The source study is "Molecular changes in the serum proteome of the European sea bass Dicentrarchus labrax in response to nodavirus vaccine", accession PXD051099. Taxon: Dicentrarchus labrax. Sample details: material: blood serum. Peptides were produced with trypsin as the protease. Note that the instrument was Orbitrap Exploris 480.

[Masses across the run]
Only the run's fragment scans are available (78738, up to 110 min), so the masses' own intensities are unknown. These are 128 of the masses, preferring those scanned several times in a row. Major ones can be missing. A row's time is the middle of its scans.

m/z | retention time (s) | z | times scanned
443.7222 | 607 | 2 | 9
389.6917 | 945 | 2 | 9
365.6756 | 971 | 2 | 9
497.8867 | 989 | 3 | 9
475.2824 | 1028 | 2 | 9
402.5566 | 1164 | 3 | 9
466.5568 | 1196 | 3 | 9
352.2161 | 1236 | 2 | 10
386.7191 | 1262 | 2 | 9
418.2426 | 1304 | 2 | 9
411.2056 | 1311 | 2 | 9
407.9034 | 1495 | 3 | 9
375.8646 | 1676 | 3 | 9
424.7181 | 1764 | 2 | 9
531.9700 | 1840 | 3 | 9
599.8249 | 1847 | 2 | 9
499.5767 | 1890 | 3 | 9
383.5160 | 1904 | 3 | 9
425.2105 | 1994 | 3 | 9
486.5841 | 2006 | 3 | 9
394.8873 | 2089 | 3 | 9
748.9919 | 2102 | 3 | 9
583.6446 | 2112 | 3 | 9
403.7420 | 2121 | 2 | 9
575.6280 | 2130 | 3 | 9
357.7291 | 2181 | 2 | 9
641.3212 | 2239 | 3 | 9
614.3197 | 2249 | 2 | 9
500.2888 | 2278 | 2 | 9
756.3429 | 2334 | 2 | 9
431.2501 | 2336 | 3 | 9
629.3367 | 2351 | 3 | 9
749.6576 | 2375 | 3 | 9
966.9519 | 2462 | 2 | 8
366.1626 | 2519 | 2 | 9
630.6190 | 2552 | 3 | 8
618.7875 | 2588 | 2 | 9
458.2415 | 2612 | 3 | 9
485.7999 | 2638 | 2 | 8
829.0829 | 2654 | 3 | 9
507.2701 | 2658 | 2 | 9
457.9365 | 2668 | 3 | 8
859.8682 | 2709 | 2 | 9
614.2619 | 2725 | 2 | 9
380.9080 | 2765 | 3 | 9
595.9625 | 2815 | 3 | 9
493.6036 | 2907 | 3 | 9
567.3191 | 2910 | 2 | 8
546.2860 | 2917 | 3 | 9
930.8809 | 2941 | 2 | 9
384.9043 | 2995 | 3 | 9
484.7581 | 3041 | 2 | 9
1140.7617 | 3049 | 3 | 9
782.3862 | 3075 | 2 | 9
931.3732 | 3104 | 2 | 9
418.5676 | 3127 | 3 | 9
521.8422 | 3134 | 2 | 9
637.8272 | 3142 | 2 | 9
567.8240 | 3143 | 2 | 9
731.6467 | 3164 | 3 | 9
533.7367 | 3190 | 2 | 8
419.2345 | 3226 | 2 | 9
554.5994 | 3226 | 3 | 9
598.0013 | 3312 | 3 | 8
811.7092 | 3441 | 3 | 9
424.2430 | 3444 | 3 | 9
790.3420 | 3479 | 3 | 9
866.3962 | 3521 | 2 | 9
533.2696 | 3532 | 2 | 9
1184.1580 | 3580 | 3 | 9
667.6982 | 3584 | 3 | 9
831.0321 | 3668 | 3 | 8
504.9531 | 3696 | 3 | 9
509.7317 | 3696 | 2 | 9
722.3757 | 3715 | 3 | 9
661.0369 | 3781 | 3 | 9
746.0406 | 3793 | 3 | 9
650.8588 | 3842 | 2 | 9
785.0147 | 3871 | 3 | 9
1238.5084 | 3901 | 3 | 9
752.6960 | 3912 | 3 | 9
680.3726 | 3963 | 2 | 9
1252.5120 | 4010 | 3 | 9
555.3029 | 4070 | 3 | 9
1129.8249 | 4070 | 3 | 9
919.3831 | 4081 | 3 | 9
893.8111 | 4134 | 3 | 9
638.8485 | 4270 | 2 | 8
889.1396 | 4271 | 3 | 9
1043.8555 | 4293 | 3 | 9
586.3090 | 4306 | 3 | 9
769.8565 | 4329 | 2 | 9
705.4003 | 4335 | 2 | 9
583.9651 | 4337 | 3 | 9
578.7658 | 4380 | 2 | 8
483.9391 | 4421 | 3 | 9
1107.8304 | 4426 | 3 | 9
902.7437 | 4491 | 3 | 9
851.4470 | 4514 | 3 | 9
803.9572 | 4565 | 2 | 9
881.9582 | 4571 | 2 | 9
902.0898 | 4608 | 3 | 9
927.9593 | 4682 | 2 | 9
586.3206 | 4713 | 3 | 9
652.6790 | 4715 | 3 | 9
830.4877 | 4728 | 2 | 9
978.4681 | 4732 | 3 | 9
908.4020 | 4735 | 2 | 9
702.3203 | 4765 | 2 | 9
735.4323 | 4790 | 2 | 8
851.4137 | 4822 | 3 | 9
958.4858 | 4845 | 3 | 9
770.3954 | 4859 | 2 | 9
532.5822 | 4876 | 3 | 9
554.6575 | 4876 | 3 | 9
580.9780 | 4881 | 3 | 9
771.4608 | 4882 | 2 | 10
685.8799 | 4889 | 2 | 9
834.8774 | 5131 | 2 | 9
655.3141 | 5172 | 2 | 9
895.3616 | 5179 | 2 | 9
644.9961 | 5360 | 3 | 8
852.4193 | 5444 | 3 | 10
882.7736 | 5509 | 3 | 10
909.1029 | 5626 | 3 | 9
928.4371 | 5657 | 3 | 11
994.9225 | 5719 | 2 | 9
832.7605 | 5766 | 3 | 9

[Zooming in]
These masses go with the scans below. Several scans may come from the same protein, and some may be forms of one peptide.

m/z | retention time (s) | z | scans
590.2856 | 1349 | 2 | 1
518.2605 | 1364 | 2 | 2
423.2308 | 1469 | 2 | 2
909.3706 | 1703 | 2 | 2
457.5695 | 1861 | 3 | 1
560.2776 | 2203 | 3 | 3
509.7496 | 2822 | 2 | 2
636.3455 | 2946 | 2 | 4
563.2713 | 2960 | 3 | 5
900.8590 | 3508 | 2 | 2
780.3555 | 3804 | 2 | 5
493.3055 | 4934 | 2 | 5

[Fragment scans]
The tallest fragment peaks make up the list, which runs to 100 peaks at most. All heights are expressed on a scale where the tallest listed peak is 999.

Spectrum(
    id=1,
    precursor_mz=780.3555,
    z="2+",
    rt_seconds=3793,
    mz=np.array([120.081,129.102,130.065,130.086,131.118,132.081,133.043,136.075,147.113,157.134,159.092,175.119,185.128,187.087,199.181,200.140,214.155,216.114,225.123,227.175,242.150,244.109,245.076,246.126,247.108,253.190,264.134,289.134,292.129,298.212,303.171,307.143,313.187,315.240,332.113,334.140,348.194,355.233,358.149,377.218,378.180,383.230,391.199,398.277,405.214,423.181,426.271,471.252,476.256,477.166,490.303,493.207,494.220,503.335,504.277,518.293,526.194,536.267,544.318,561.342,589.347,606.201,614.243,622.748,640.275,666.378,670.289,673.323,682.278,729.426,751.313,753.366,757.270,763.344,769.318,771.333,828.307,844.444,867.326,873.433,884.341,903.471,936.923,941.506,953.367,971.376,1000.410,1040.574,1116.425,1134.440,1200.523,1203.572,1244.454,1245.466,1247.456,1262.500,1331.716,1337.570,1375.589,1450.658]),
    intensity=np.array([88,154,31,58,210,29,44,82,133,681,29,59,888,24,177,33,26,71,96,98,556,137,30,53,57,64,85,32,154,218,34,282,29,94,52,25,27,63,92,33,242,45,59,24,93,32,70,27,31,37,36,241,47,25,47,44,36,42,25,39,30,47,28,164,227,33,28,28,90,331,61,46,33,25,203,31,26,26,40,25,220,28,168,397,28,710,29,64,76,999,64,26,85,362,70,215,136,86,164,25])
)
Proposed peptide: ALLQYSDEFDAC[Carbamidomethyl]K
Conf.: confident
Explained peaks: 147.113: y1; 307.143: y2; 378.180: y3; 493.207: y4; 640.275: y5; 769.318: y6; 884.341: y7; 971.376: y8; 1134.440: y9; 1262.500: y10; 1375.589: y11; 185.128: b2; 298.212: b3; 426.271: b4; 129.102: y1-H2O; 130.086: y1-NH3; 289.134: y2-H2O; 751.313: y6-H2O; 867.326: y7-NH3; 953.367: y8-H2O; 1116.425: y9-H2O; 1245.466: y10-NH3; 622.748: y10-H2O(2+); 157.134: a2; 398.277: a4; 199.181: LL-CO internal; 214.155: LQ-CO internal; 227.175: LL internal; 242.150: LQ internal; 245.076: DE internal; 264.134: QY-CO internal; 292.129: QY internal; 334.140: FDA internal; 355.233: LLQ internal; 405.214: LQY internal; 518.293: LLQY internal; 120.081: imm. F; 133.043: imm. C(cam); 136.075: imm. Y

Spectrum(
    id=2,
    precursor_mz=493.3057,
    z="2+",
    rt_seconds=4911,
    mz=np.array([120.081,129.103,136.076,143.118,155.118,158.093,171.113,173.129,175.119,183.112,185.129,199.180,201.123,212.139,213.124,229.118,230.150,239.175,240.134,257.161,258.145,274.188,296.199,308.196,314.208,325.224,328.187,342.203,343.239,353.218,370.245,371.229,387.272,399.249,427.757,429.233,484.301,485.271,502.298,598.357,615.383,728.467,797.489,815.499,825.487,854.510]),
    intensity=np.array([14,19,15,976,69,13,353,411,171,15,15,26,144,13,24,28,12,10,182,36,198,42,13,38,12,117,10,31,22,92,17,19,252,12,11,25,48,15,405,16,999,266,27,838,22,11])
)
Proposed peptide: GLSIIDLVR
Conf.: confident
Explained peaks: 175.119: y1; 274.188: y2; 387.272: y3; 502.298: y4; 615.383: y5; 308.196: y5(2+); 728.467: y6; 815.499: y7; 171.113: b2; 258.145: b3; 371.229: b4; 158.093: y1-NH3; 257.161: y2-NH3; 370.245: y3-NH3; 485.271: y4-NH3; 598.357: y5-NH3; 797.489: y7-H2O; 399.249: y7-H2O(2+); 240.134: b3-H2O; 353.218: b4-H2O; 143.118: a2; 230.150: a3; 484.301: precursor-H2O(2+); 173.129: LS-CO internal; 183.112: LS-H2O internal; 201.123: LS internal; 229.118: ID internal; 296.199: LSI-H2O internal; 314.208: LSI internal; 328.187: DLV internal; 342.203: IID internal; 429.233: SIID internal

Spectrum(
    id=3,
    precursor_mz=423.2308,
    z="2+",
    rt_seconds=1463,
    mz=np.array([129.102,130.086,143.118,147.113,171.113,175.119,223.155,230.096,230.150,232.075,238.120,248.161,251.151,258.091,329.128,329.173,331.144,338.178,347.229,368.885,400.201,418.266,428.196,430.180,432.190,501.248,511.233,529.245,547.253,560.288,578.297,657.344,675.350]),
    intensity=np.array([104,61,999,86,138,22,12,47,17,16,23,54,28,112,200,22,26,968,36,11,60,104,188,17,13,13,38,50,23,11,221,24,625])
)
Proposed peptide: GIPC[Carbamidomethyl]AVTK
Conf.: confident
Explained peaks: 147.113: y1; 248.161: y2; 347.229: y3; 418.266: y4; 578.297: y5; 675.350: y6; 338.178: y6(2+); 171.113: b2; 428.196: b4; 129.102: y1-H2O; 130.086: y1-NH3; 230.150: y2-H2O; 560.288: y5-H2O; 657.344: y6-H2O; 329.173: y6-H2O(2+); 143.118: a2; 400.201: a4; 230.096: PC[Carbamidomethyl]-CO internal; 232.075: C[Carbamidomethyl]A internal; 258.091: PC[Carbamidomethyl] internal; 329.128: PC[Carbamidomethyl]A internal; 331.144: C[Carbamidomethyl]AV internal; 432.190: C[Carbamidomethyl]AVT internal; 529.245: PC[Carbamidomethyl]AVT internal

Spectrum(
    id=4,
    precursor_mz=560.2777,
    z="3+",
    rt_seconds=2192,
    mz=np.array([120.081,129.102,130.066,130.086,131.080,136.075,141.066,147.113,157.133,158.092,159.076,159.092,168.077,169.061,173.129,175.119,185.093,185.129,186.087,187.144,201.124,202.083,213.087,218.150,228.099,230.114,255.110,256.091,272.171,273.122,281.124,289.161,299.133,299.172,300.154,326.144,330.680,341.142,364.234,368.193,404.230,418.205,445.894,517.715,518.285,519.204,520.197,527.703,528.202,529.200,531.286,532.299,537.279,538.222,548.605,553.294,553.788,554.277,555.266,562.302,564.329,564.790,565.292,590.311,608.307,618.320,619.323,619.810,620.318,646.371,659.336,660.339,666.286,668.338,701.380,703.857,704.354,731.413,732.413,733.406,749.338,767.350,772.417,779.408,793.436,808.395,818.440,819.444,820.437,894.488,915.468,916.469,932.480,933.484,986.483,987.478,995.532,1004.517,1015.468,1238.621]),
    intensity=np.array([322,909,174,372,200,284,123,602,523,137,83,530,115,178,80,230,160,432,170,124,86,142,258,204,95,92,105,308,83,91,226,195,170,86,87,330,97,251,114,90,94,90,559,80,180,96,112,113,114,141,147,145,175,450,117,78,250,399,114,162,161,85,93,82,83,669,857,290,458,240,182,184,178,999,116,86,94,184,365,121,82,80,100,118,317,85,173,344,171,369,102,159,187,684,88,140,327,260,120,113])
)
Proposed peptide: QGSAPDQTTFKNWAK
Conf.: confident
Explained peaks: 147.113: y1; 218.150: y2; 404.230: y3; 646.371: y5; 793.436: y6; 894.488: y7; 995.532: y8; 562.302: y9(2+); 1238.621: y10; 619.810: y10(2+); 668.338: y11(2+); 703.857: y12(2+); 186.087: b2; 273.122: b3; 129.102: y1-H2O; 130.086: y1-NH3; 201.124: y2-NH3; 553.294: y9-H2O(2+); 553.788: y9-NH3(2+); 659.336: y11-H2O(2+); 168.077: b2-H2O; 169.061: b2-NH3; 255.110: b3-H2O; 256.091: b3-NH3; 326.144: b4-H2O; 538.222: b6-H2O; 666.286: b7-H2O; 158.092: a2; 554.277: precursor-H2O(3+); 120.081: imm. F; 159.092: imm. W; 704.354: y12(2+) 13C
Likely co-fragmented peptide: LANSLSLENR, 2+, precursor 558.80. Ions: 175.119: y1; 185.129: b2; 289.161: y2; 299.172: b3; 418.205: y3; 531.286: y4; 618.320: y5; 818.440: y7; 932.480: y8

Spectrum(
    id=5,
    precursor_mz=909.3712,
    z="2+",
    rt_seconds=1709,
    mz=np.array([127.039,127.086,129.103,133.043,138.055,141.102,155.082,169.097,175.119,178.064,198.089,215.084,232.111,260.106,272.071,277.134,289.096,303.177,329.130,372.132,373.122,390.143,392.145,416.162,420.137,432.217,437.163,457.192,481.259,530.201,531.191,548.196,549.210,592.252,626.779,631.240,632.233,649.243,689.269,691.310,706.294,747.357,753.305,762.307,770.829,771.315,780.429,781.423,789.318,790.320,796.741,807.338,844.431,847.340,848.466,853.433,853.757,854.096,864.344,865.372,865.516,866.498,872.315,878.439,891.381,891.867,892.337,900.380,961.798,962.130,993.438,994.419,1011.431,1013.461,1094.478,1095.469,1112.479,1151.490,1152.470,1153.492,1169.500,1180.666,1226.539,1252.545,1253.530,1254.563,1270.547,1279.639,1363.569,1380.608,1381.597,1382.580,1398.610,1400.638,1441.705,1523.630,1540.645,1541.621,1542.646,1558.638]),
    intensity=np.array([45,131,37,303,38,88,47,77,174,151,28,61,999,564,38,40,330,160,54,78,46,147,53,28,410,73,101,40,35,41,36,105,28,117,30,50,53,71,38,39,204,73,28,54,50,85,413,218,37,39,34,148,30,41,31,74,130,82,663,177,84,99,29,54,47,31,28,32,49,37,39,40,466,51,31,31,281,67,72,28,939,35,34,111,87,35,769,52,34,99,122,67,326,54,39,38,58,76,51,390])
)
Proposed peptide: C[Carbamidomethyl]VC[Carbamidomethyl]QTGTFGTNC[Carbamidomethyl]EQR
Conf.: confident
Explained peaks: 175.119: y1; 303.177: y2; 432.217: y3; 592.252: y4; 706.294: y5; 807.338: y6; 1011.431: y8; 1112.479: y9; 1169.500: y10; 1270.547: y11; 1398.610: y12; 1558.638: y13; 260.106: b2; 420.137: b3; 548.196: b4; 649.243: b5; 689.269: y5-NH3; 790.320: y6-NH3; 847.340: y7-NH3; 1094.478: y9-H2O; 1151.490: y10-H2O; 1152.470: y10-NH3; 1252.545: y11-H2O; 1253.530: y11-NH3; 1380.608: y12-H2O; 1541.621: y13-NH3; 771.315: y13-NH3(2+); 133.043: a1; 232.111: a2; 392.145: a3; 289.096: C[Carbamidomethyl]Q internal; 372.132: C[Carbamidomethyl]QT-H2O internal; 390.143: C[Carbamidomethyl]QT internal

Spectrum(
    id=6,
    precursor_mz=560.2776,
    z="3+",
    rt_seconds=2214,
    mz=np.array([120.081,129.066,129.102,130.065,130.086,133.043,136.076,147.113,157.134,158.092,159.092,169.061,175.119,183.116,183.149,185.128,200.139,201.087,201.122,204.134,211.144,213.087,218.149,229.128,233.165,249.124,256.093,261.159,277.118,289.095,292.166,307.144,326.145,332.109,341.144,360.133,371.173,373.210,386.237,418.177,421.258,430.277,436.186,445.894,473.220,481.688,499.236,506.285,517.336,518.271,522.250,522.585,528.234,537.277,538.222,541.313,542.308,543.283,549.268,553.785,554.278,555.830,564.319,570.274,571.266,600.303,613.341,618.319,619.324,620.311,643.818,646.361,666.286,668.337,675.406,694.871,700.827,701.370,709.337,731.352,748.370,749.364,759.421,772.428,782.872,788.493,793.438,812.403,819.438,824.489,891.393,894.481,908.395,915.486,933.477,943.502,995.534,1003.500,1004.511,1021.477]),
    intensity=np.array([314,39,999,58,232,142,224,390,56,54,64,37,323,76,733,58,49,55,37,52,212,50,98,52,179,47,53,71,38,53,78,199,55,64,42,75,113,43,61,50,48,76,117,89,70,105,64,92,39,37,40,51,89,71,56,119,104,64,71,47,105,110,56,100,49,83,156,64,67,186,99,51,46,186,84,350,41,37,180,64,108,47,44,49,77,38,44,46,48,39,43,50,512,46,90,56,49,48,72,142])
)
Same precursor as scan 4 and at about the same time. Shared peaks include scan 4's y1, y2, y5, y6, y7, y8 and y11(2+).
Proposed peptide: QGSAPDQTTFKNWAK
Conf.: confident
Explained peaks: 147.113: y1; 218.149: y2; 518.271: y4; 646.361: y5; 793.438: y6; 894.481: y7; 995.534: y8; 668.337: y11(2+); 129.102: y1-H2O; 130.086: y1-NH3; 200.139: y2-H2O; 201.122: y2-NH3; 553.785: y9-NH3(2+); 169.061: b2-NH3; 256.093: b3-NH3; 326.145: b4-H2O; 538.222: b6-H2O; 666.286: b7-H2O; 158.092: a2; 554.278: precursor-H2O(3+); 120.081: imm. F; 159.092: imm. W

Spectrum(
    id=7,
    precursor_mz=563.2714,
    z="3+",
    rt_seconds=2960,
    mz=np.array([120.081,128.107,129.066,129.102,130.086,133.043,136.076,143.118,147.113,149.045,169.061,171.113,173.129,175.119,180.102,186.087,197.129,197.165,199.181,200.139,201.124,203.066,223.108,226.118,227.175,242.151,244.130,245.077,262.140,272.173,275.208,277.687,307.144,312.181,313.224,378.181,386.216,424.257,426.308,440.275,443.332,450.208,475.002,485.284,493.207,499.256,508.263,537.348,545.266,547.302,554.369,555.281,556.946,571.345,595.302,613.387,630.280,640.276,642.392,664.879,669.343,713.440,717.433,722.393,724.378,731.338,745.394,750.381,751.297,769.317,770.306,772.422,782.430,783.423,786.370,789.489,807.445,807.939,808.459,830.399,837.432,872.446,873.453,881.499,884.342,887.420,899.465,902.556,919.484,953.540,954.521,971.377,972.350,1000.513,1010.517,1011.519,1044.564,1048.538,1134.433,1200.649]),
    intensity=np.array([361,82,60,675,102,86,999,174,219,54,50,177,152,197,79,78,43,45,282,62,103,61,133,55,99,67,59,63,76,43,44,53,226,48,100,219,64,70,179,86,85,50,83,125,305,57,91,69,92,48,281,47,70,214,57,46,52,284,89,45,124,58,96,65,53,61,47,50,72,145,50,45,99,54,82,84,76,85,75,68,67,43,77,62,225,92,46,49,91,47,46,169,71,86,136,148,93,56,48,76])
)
Compared with scan 1, the neutral mass is about 128.10 Da heavier. The peaks in common include that scan's y2, y3, y4, y5, y6, y7, y8 and y9. Shifted by that mass: that scan's b2 to 313.224 (b3 here), b3 to 426.308 (b4 here), b4 to 554.369 (b5 here).
Proposed peptide: KALLQYSDEFDAC[Carbamidomethyl]K
Conf.: confident
Explained peaks: 147.113: y1; 307.144: y2; 378.181: y3; 493.207: y4; 640.276: y5; 769.317: y6; 884.342: y7; 971.377: y8; 1134.433: y9; 200.139: b2; 313.224: b3; 426.308: b4; 554.369: b5; 277.687: b5(2+); 717.433: b6; 919.484: b8; 1048.538: b9; 129.102: y1-H2O; 130.086: y1-NH3; 120.081: imm. F; 133.043: imm. C(cam); 136.076: imm. Y

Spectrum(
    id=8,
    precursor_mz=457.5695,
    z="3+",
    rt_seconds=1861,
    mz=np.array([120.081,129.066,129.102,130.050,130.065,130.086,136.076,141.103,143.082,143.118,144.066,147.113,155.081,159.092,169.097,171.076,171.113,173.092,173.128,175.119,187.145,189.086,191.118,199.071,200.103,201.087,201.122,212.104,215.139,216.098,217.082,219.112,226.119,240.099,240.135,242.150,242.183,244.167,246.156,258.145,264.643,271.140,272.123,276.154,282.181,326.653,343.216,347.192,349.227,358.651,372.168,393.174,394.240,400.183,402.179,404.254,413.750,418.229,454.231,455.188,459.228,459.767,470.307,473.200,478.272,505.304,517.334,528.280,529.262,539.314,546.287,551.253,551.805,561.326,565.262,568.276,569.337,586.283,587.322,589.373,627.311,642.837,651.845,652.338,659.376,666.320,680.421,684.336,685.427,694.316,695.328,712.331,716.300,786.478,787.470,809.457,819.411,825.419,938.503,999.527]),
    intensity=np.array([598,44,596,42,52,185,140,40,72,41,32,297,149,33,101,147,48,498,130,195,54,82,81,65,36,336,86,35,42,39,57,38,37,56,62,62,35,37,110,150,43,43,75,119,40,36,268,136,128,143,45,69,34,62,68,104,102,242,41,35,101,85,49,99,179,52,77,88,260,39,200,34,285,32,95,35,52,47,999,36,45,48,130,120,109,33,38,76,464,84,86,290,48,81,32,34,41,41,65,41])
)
Proposed peptide: KYEGSFIQAAEK
Conf.: confident
Explained peaks: 147.113: y1; 276.154: y2; 347.192: y3; 418.229: y4; 546.287: y5; 659.376: y6; 565.262: b5; 712.331: b6; 825.419: b7; 129.102: y1-H2O; 130.086: y1-NH3; 258.145: y2-H2O; 528.280: y5-H2O; 529.262: y5-NH3; 264.643: y5-H2O(2+); 694.316: b6-H2O; 684.336: a6; 271.140: QAA internal; 272.123: AAE internal; 400.183: QAAE internal; 120.081: imm. F; 136.076: imm. Y

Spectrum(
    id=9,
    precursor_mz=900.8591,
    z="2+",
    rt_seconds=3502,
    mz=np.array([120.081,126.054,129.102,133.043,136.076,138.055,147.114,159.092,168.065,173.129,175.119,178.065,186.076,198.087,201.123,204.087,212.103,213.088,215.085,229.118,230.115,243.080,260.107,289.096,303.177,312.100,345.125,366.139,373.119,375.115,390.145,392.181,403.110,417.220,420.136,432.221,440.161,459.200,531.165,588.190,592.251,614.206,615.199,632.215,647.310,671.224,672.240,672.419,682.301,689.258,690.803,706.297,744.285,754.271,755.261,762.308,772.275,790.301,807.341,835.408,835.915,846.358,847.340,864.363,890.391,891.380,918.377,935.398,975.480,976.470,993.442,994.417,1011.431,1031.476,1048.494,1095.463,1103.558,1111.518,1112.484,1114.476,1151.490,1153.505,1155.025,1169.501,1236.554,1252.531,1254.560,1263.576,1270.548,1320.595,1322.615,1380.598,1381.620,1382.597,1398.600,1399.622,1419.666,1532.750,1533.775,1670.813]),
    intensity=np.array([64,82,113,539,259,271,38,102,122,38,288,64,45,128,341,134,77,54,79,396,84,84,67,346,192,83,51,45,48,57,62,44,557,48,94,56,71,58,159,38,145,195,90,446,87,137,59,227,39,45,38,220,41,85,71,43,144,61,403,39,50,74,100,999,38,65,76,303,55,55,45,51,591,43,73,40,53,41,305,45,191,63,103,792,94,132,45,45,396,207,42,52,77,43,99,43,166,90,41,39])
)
Against scan 5, the neutral mass is about 17.02 Da lighter. The peaks in common include scan 5's y4, y5, y6, y8, y9, y10, y11 and y12. Shifted by that mass: that scan's b2 to 243.080, b3 to 403.110, b4 to 531.165, b5 to 632.215.
Proposed peptide: C[Pyro-carbamidomethyl]VC[Carbamidomethyl]QTGTFGTNC[Carbamidomethyl]EQR
Conf.: leaning
Explained peaks: 175.119: y1; 303.177: y2; 432.221: y3; 592.251: y4; 706.297: y5; 807.341: y6; 864.363: y7; 1011.431: y8; 1112.484: y9; 1169.501: y10; 1270.548: y11; 1398.600: y12; 243.080: b2; 403.110: b3; 531.165: b4; 632.215: b5; 846.358: y7-H2O; 847.340: y7-NH3; 1151.490: y10-H2O; 1252.531: y11-H2O; 1380.598: y12-H2O; 690.803: y12-H2O(2+); 614.206: b5-H2O; 671.224: b6-H2O; 772.275: b7-H2O; 215.085: a2; 375.115: a3; 212.103: QT-H2O internal; 230.115: QT internal; 260.107: VC[Carbamidomethyl] internal; 289.096: C[Carbamidomethyl]Q internal; 390.145: C[Carbamidomethyl]QT internal; 120.081: imm. F; 133.043: imm. C(cam)

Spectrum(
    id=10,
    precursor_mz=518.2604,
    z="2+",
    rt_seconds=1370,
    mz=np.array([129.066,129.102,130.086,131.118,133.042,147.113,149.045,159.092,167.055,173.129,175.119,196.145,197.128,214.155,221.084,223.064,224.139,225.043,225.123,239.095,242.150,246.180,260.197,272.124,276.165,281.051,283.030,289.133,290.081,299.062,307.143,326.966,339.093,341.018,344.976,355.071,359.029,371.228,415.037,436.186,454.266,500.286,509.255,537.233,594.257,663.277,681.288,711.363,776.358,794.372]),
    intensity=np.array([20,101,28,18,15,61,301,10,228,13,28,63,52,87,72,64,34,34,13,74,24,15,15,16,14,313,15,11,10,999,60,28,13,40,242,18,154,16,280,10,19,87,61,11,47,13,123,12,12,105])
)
Proposed peptide: QILSGTEC[Carbamidomethyl]K
Conf.: confident
Explained peaks: 147.113: y1; 307.143: y2; 436.186: y3; 537.233: y4; 594.257: y5; 681.288: y6; 794.372: y7; 242.150: b2; 129.102: y1-H2O; 130.086: y1-NH3; 289.133: y2-H2O; 663.277: y6-H2O; 776.358: y7-H2O; 224.139: b2-H2O; 225.123: b2-NH3; 711.363: b7-H2O; 214.155: a2; 509.255: precursor-H2O(2+); 133.042: imm. C(cam)

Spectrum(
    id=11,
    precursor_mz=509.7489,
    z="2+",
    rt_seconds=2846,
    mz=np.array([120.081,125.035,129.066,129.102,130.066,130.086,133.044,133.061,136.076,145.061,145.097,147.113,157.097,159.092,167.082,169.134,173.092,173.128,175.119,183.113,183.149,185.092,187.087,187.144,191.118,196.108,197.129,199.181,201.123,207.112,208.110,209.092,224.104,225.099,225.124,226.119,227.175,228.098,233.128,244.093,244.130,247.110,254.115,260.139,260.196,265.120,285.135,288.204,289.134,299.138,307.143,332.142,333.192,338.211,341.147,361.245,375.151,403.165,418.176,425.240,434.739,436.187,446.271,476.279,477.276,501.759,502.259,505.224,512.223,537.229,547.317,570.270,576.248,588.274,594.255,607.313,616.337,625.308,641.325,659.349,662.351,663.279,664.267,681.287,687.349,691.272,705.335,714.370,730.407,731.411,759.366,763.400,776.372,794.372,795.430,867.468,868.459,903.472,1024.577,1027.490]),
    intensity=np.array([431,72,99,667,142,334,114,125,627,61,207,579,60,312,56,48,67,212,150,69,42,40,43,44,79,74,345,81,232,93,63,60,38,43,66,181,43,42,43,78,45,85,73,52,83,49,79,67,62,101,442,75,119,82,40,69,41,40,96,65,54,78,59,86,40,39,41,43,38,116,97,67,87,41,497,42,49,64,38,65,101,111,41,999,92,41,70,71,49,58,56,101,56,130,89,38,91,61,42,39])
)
Relative to scan 10, the neutral mass is about 17.02 Da lighter. The peaks in common include that scan's y1, y2, y3, y4, y5, y6 and y7. Moved by the same mass: scan 10's b2 to 225.124.
Proposed peptide: [Gln->pyro-Glu]-QILSGTEC[Carbamidomethyl]K
Conf.: confident
Explained peaks: 147.113: y1; 307.143: y2; 436.187: y3; 537.229: y4; 594.255: y5; 681.287: y6; 341.147: y6(2+); 794.372: y7; 225.124: b2; 338.211: b3; 425.240: b4; 129.102: y1-H2O; 130.086: y1-NH3; 289.134: y2-H2O; 418.176: y3-H2O; 576.248: y5-H2O; 663.279: y6-H2O; 664.267: y6-NH3; 332.142: y6-H2O(2+); 207.112: b2-H2O; 197.129: a2; 375.151: SGTE internal; 133.044: imm. C(cam)

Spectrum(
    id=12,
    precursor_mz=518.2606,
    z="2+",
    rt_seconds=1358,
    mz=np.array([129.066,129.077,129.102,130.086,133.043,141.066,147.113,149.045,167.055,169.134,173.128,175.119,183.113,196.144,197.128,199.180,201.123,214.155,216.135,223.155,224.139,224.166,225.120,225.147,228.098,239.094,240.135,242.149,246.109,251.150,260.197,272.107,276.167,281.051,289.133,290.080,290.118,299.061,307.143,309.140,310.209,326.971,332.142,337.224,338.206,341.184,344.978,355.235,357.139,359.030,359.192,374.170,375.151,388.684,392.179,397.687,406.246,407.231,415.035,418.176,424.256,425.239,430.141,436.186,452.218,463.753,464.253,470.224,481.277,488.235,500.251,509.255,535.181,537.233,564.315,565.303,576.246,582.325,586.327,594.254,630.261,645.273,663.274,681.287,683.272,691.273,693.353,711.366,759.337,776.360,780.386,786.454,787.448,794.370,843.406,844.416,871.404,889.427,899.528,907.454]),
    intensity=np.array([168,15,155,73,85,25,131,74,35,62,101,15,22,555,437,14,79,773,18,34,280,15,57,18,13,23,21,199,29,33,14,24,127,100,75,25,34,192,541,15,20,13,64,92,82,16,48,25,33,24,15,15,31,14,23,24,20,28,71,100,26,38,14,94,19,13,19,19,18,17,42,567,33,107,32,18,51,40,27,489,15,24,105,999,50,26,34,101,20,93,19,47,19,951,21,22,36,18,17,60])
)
The same precursor as scan 10 and at about the same time. The peaks in common include that scan's b2, y1, y2, y3, y4, y5, y6 and y7.
Proposed peptide: QILSGTEC[Carbamidomethyl]K
Conf.: confident
Explained peaks: 147.113: y1; 307.143: y2; 436.186: y3; 537.233: y4; 594.254: y5; 681.287: y6; 794.370: y7; 397.687: y7(2+); 907.454: y8; 242.149: b2; 355.235: b3; 129.102: y1-H2O; 130.086: y1-NH3; 289.133: y2-H2O; 290.118: y2-NH3; 418.176: y3-H2O; 576.246: y5-H2O; 663.274: y6-H2O; 332.142: y6-H2O(2+); 776.360: y7-H2O; 388.684: y7-H2O(2+); 224.139: b2-H2O; 225.120: b2-NH3; 337.224: b3-H2O; 338.206: b3-NH3; 424.256: b4-H2O; 425.239: b4-NH3; 481.277: b5-H2O; 582.325: b6-H2O; 711.366: b7-H2O; 871.404: b8-H2O; 214.155: a2; 509.255: precursor-H2O(2+); 173.128: LS-CO internal; 183.113: LS-H2O internal; 201.123: LS internal; 228.098: SGT-H2O internal; 246.109: SGT internal; 290.080: EC[Carbamidomethyl] internal; 359.192: LSGT internal; 375.151: SGTE internal; 133.043: imm. C(cam)

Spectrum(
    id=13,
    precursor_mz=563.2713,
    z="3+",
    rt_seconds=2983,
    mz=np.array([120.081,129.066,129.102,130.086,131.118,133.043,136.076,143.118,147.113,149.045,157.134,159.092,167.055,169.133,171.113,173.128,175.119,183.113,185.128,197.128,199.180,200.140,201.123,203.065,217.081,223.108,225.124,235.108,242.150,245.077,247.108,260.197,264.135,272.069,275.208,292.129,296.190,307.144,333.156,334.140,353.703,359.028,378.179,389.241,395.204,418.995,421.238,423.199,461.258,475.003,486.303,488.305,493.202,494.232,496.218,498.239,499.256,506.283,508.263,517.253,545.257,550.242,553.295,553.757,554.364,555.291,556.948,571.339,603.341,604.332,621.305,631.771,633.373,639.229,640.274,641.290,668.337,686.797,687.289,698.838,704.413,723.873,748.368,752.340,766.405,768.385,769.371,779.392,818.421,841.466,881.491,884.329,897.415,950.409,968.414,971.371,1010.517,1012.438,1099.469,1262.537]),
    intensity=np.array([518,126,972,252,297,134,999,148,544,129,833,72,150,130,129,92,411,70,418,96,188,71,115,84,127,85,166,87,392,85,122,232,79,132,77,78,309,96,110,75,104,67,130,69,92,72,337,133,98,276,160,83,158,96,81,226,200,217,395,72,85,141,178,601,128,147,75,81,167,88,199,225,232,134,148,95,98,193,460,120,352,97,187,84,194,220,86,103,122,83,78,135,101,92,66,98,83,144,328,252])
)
Same neutral mass and time as scan 7, whose b2, b5, y2, y3, y4, y5, y7 and y8 recur. So it is probably the same peptide, though this scan can't settle it alone.
Proposed peptide: unassigned

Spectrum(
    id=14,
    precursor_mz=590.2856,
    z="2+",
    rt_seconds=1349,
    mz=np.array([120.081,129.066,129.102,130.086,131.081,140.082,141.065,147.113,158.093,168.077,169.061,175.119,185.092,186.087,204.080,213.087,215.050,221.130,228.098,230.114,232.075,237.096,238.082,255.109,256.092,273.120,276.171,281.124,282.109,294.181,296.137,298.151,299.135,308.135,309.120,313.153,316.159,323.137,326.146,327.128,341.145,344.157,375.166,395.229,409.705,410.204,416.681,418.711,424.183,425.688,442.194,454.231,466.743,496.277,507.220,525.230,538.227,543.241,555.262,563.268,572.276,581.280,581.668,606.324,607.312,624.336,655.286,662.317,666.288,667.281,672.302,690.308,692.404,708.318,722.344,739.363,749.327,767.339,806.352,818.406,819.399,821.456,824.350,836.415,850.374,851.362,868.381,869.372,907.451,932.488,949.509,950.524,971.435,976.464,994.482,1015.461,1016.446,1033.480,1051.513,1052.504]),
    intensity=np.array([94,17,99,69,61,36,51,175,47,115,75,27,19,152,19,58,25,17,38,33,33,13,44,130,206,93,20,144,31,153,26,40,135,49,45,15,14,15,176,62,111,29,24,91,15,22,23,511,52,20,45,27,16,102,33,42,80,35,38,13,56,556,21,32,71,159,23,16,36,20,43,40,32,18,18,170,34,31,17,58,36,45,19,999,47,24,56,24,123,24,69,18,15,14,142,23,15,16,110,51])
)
Against scan 6, the neutral mass is about 499.25 Da lighter. The peaks in common include that scan's y1. Moved by the same mass, divided by the ion's charge: that scan's y6 to 294.181 (y2 here), y7 to 395.229 (y3 here), y8 to 496.277 (y4 here), y11(2+) to 418.711 (y7(2+) here).
Proposed peptide: QGSAPDQTTFK
Conf.: confident
Explained peaks: 147.113: y1; 294.181: y2; 395.229: y3; 496.277: y4; 624.336: y5; 739.363: y6; 836.415: y7; 418.711: y7(2+); 907.451: y8; 454.231: y8(2+); 994.482: y9; 1051.513: y10; 186.087: b2; 273.120: b3; 344.157: b4; 129.102: y1-H2O; 130.086: y1-NH3; 276.171: y2-H2O; 606.324: y5-H2O; 607.312: y5-NH3; 818.406: y7-H2O; 409.705: y7-H2O(2+); 168.077: b2-H2O; 169.061: b2-NH3; 255.109: b3-H2O; 256.092: b3-NH3; 326.146: b4-H2O; 327.128: b4-NH3; 424.183: b5-NH3; 538.227: b6-H2O; 666.288: b7-H2O; 767.339: b8-H2O; 868.381: b9-H2O; 869.372: b9-NH3; 158.093: a2; 316.159: a4; 581.280: precursor-H2O(2+); 185.092: PD-CO internal; 213.087: PD internal; 230.114: QT internal; 313.153: GSAP internal; 341.145: PDQ internal; 442.194: PDQT internal; 543.241: PDQTT internal; 690.308: PDQTTF internal; 120.081: imm. F

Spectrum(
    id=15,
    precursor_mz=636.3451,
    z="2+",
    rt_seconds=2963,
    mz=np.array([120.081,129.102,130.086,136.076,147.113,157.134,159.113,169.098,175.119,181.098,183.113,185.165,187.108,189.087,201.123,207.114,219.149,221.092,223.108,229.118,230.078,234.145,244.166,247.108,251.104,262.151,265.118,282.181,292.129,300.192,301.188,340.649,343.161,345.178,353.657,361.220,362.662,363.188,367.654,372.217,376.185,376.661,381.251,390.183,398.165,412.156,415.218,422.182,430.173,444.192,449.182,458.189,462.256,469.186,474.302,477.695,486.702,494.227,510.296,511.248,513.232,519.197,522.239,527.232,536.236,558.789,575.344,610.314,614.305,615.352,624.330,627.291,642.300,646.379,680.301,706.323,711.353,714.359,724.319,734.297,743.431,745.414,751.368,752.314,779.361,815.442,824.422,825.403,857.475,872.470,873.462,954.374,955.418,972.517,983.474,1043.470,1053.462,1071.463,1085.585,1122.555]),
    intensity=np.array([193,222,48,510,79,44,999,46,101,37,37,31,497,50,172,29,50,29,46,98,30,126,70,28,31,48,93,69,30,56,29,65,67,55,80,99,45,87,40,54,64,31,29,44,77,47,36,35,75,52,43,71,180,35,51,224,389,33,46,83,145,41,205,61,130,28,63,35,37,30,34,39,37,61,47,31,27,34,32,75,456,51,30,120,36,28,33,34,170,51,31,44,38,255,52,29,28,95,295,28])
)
Proposed peptide: SVLDNPAIVESK
Conf.: confident
Explained peaks: 147.113: y1; 234.145: y2; 363.188: y3; 462.256: y4; 575.344: y5; 646.379: y6; 743.431: y7; 372.217: y7(2+); 857.475: y8; 1085.585: y10; 187.108: b2; 300.192: b3; 415.218: b4; 129.102: y1-H2O; 130.086: y1-NH3; 345.178: y3-H2O; 169.098: b2-H2O; 282.181: b3-H2O; 511.248: b5-H2O; 159.113: a2; 201.123: LD-CO internal; 229.118: LD internal; 230.078: DN internal; 343.161: LDN internal; 381.251: PAIV internal; 398.165: DNPA internal; 510.296: PAIVE internal

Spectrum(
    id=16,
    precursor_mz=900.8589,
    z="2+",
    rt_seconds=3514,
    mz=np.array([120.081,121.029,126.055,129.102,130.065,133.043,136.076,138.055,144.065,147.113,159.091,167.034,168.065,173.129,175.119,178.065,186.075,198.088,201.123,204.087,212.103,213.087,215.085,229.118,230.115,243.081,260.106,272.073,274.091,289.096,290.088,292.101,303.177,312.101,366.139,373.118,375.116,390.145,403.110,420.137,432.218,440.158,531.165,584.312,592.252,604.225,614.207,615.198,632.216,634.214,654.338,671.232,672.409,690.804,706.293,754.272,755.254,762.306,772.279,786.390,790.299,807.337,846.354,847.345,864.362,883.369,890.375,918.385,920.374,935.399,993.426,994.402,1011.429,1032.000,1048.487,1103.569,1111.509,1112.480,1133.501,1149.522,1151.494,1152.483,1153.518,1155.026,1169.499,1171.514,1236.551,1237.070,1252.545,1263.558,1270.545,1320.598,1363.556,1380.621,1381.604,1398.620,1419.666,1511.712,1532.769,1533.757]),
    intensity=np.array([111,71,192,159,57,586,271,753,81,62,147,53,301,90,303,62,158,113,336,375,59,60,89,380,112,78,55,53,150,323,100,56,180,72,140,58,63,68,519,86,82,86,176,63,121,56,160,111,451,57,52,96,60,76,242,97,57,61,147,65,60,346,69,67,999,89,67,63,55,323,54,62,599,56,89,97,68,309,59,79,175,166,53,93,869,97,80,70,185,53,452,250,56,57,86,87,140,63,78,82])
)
Against scan 5, this peptide measures about 17.02 Da lighter. Recurring here: that scan's y4, y5, y6, y8, y9, y10, y11 and y12. Moved by the same mass: scan 5's b2 to 243.081, b3 to 403.110, b4 to 531.165, b5 to 632.216.
Proposed peptide: C[Pyro-carbamidomethyl]VC[Carbamidomethyl]QTGTFGTNC[Carbamidomethyl]EQR
Conf.: leaning
Explained peaks: 175.119: y1; 303.177: y2; 432.218: y3; 592.252: y4; 706.293: y5; 807.337: y6; 864.362: y7; 1011.429: y8; 1112.480: y9; 1169.499: y10; 1270.545: y11; 1398.620: y12; 243.081: b2; 403.110: b3; 531.165: b4; 632.216: b5; 846.354: y7-H2O; 847.345: y7-NH3; 993.426: y8-H2O; 994.402: y8-NH3; 1151.494: y10-H2O; 1152.483: y10-NH3; 1252.545: y11-H2O; 690.804: y12-H2O(2+); 614.207: b5-H2O; 615.198: b5-NH3; 671.232: b6-H2O; 772.279: b7-H2O; 215.085: a2; 375.116: a3; 604.225: a5; 212.103: QT-H2O internal; 230.115: QT internal; 260.106: VC[Carbamidomethyl] internal; 289.096: C[Carbamidomethyl]Q internal; 390.145: C[Carbamidomethyl]QT internal; 120.081: imm. F; 133.043: imm. C(cam)

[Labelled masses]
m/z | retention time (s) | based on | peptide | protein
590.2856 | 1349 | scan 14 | QGSAPDQTTFK | Complement component 6, duplicate 2 (A0A8P4KJ15)
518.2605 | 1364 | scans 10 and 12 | QILSGTEC[Carbamidomethyl]K | Complement component 6, duplicate 2 (A0A8P4KJ15)
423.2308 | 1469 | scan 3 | GIPC[Carbamidomethyl]AVTK | Complement component 6, duplicate 2 (A0A8P4KJ15)
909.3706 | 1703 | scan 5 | C[Carbamidomethyl]VC[Carbamidomethyl]QTGTFGTNC[Carbamidomethyl]EQR | Complement component 6, duplicate 2 (A0A8P4KJ15)
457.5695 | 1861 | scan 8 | KYEGSFIQAAEK | Complement component 6, duplicate 2 (A0A8P4KJ15)
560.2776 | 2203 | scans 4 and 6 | QGSAPDQTTFKNWAK | Complement component 6, duplicate 2 (A0A8P4KJ15)
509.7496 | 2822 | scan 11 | [Gln->pyro-Glu]-QILSGTEC[Carbamidomethyl]K | Complement component 6, duplicate 2 (A0A8P4KJ15)
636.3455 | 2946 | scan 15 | SVLDNPAIVESK | Complement component 6, duplicate 2 (A0A8P4KJ15)
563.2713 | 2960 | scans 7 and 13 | KALLQYSDEFDAC[Carbamidomethyl]K | Complement component 6, duplicate 2 (A0A8P4KJ15)
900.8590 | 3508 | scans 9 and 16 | C[Pyro-carbamidomethyl]VC[Carbamidomethyl]QTGTFGTNC[Carbamidomethyl]EQR (uncertain) | Complement component 6, duplicate 2 (A0A8P4KJ15), if the peptide is right
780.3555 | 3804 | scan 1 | ALLQYSDEFDAC[Carbamidomethyl]K | Complement component 6, duplicate 2 (A0A8P4KJ15)
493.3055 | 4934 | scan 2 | GLSIIDLVR | Complement component 6, duplicate 2 (A0A8P4KJ15)

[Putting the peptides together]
- Scans 1, 2, 3, 4, 5, 6, 7, 8, 10, 11, 12, 14 and 15: 10 peptides of Complement component 6, duplicate 2 (LOC127370008, A0A8P4KJ15). These scans cover residues 433-444, 465-508, 514-527 and 537-560 of its 941 residues. Scans 9 and 16 may belong here too.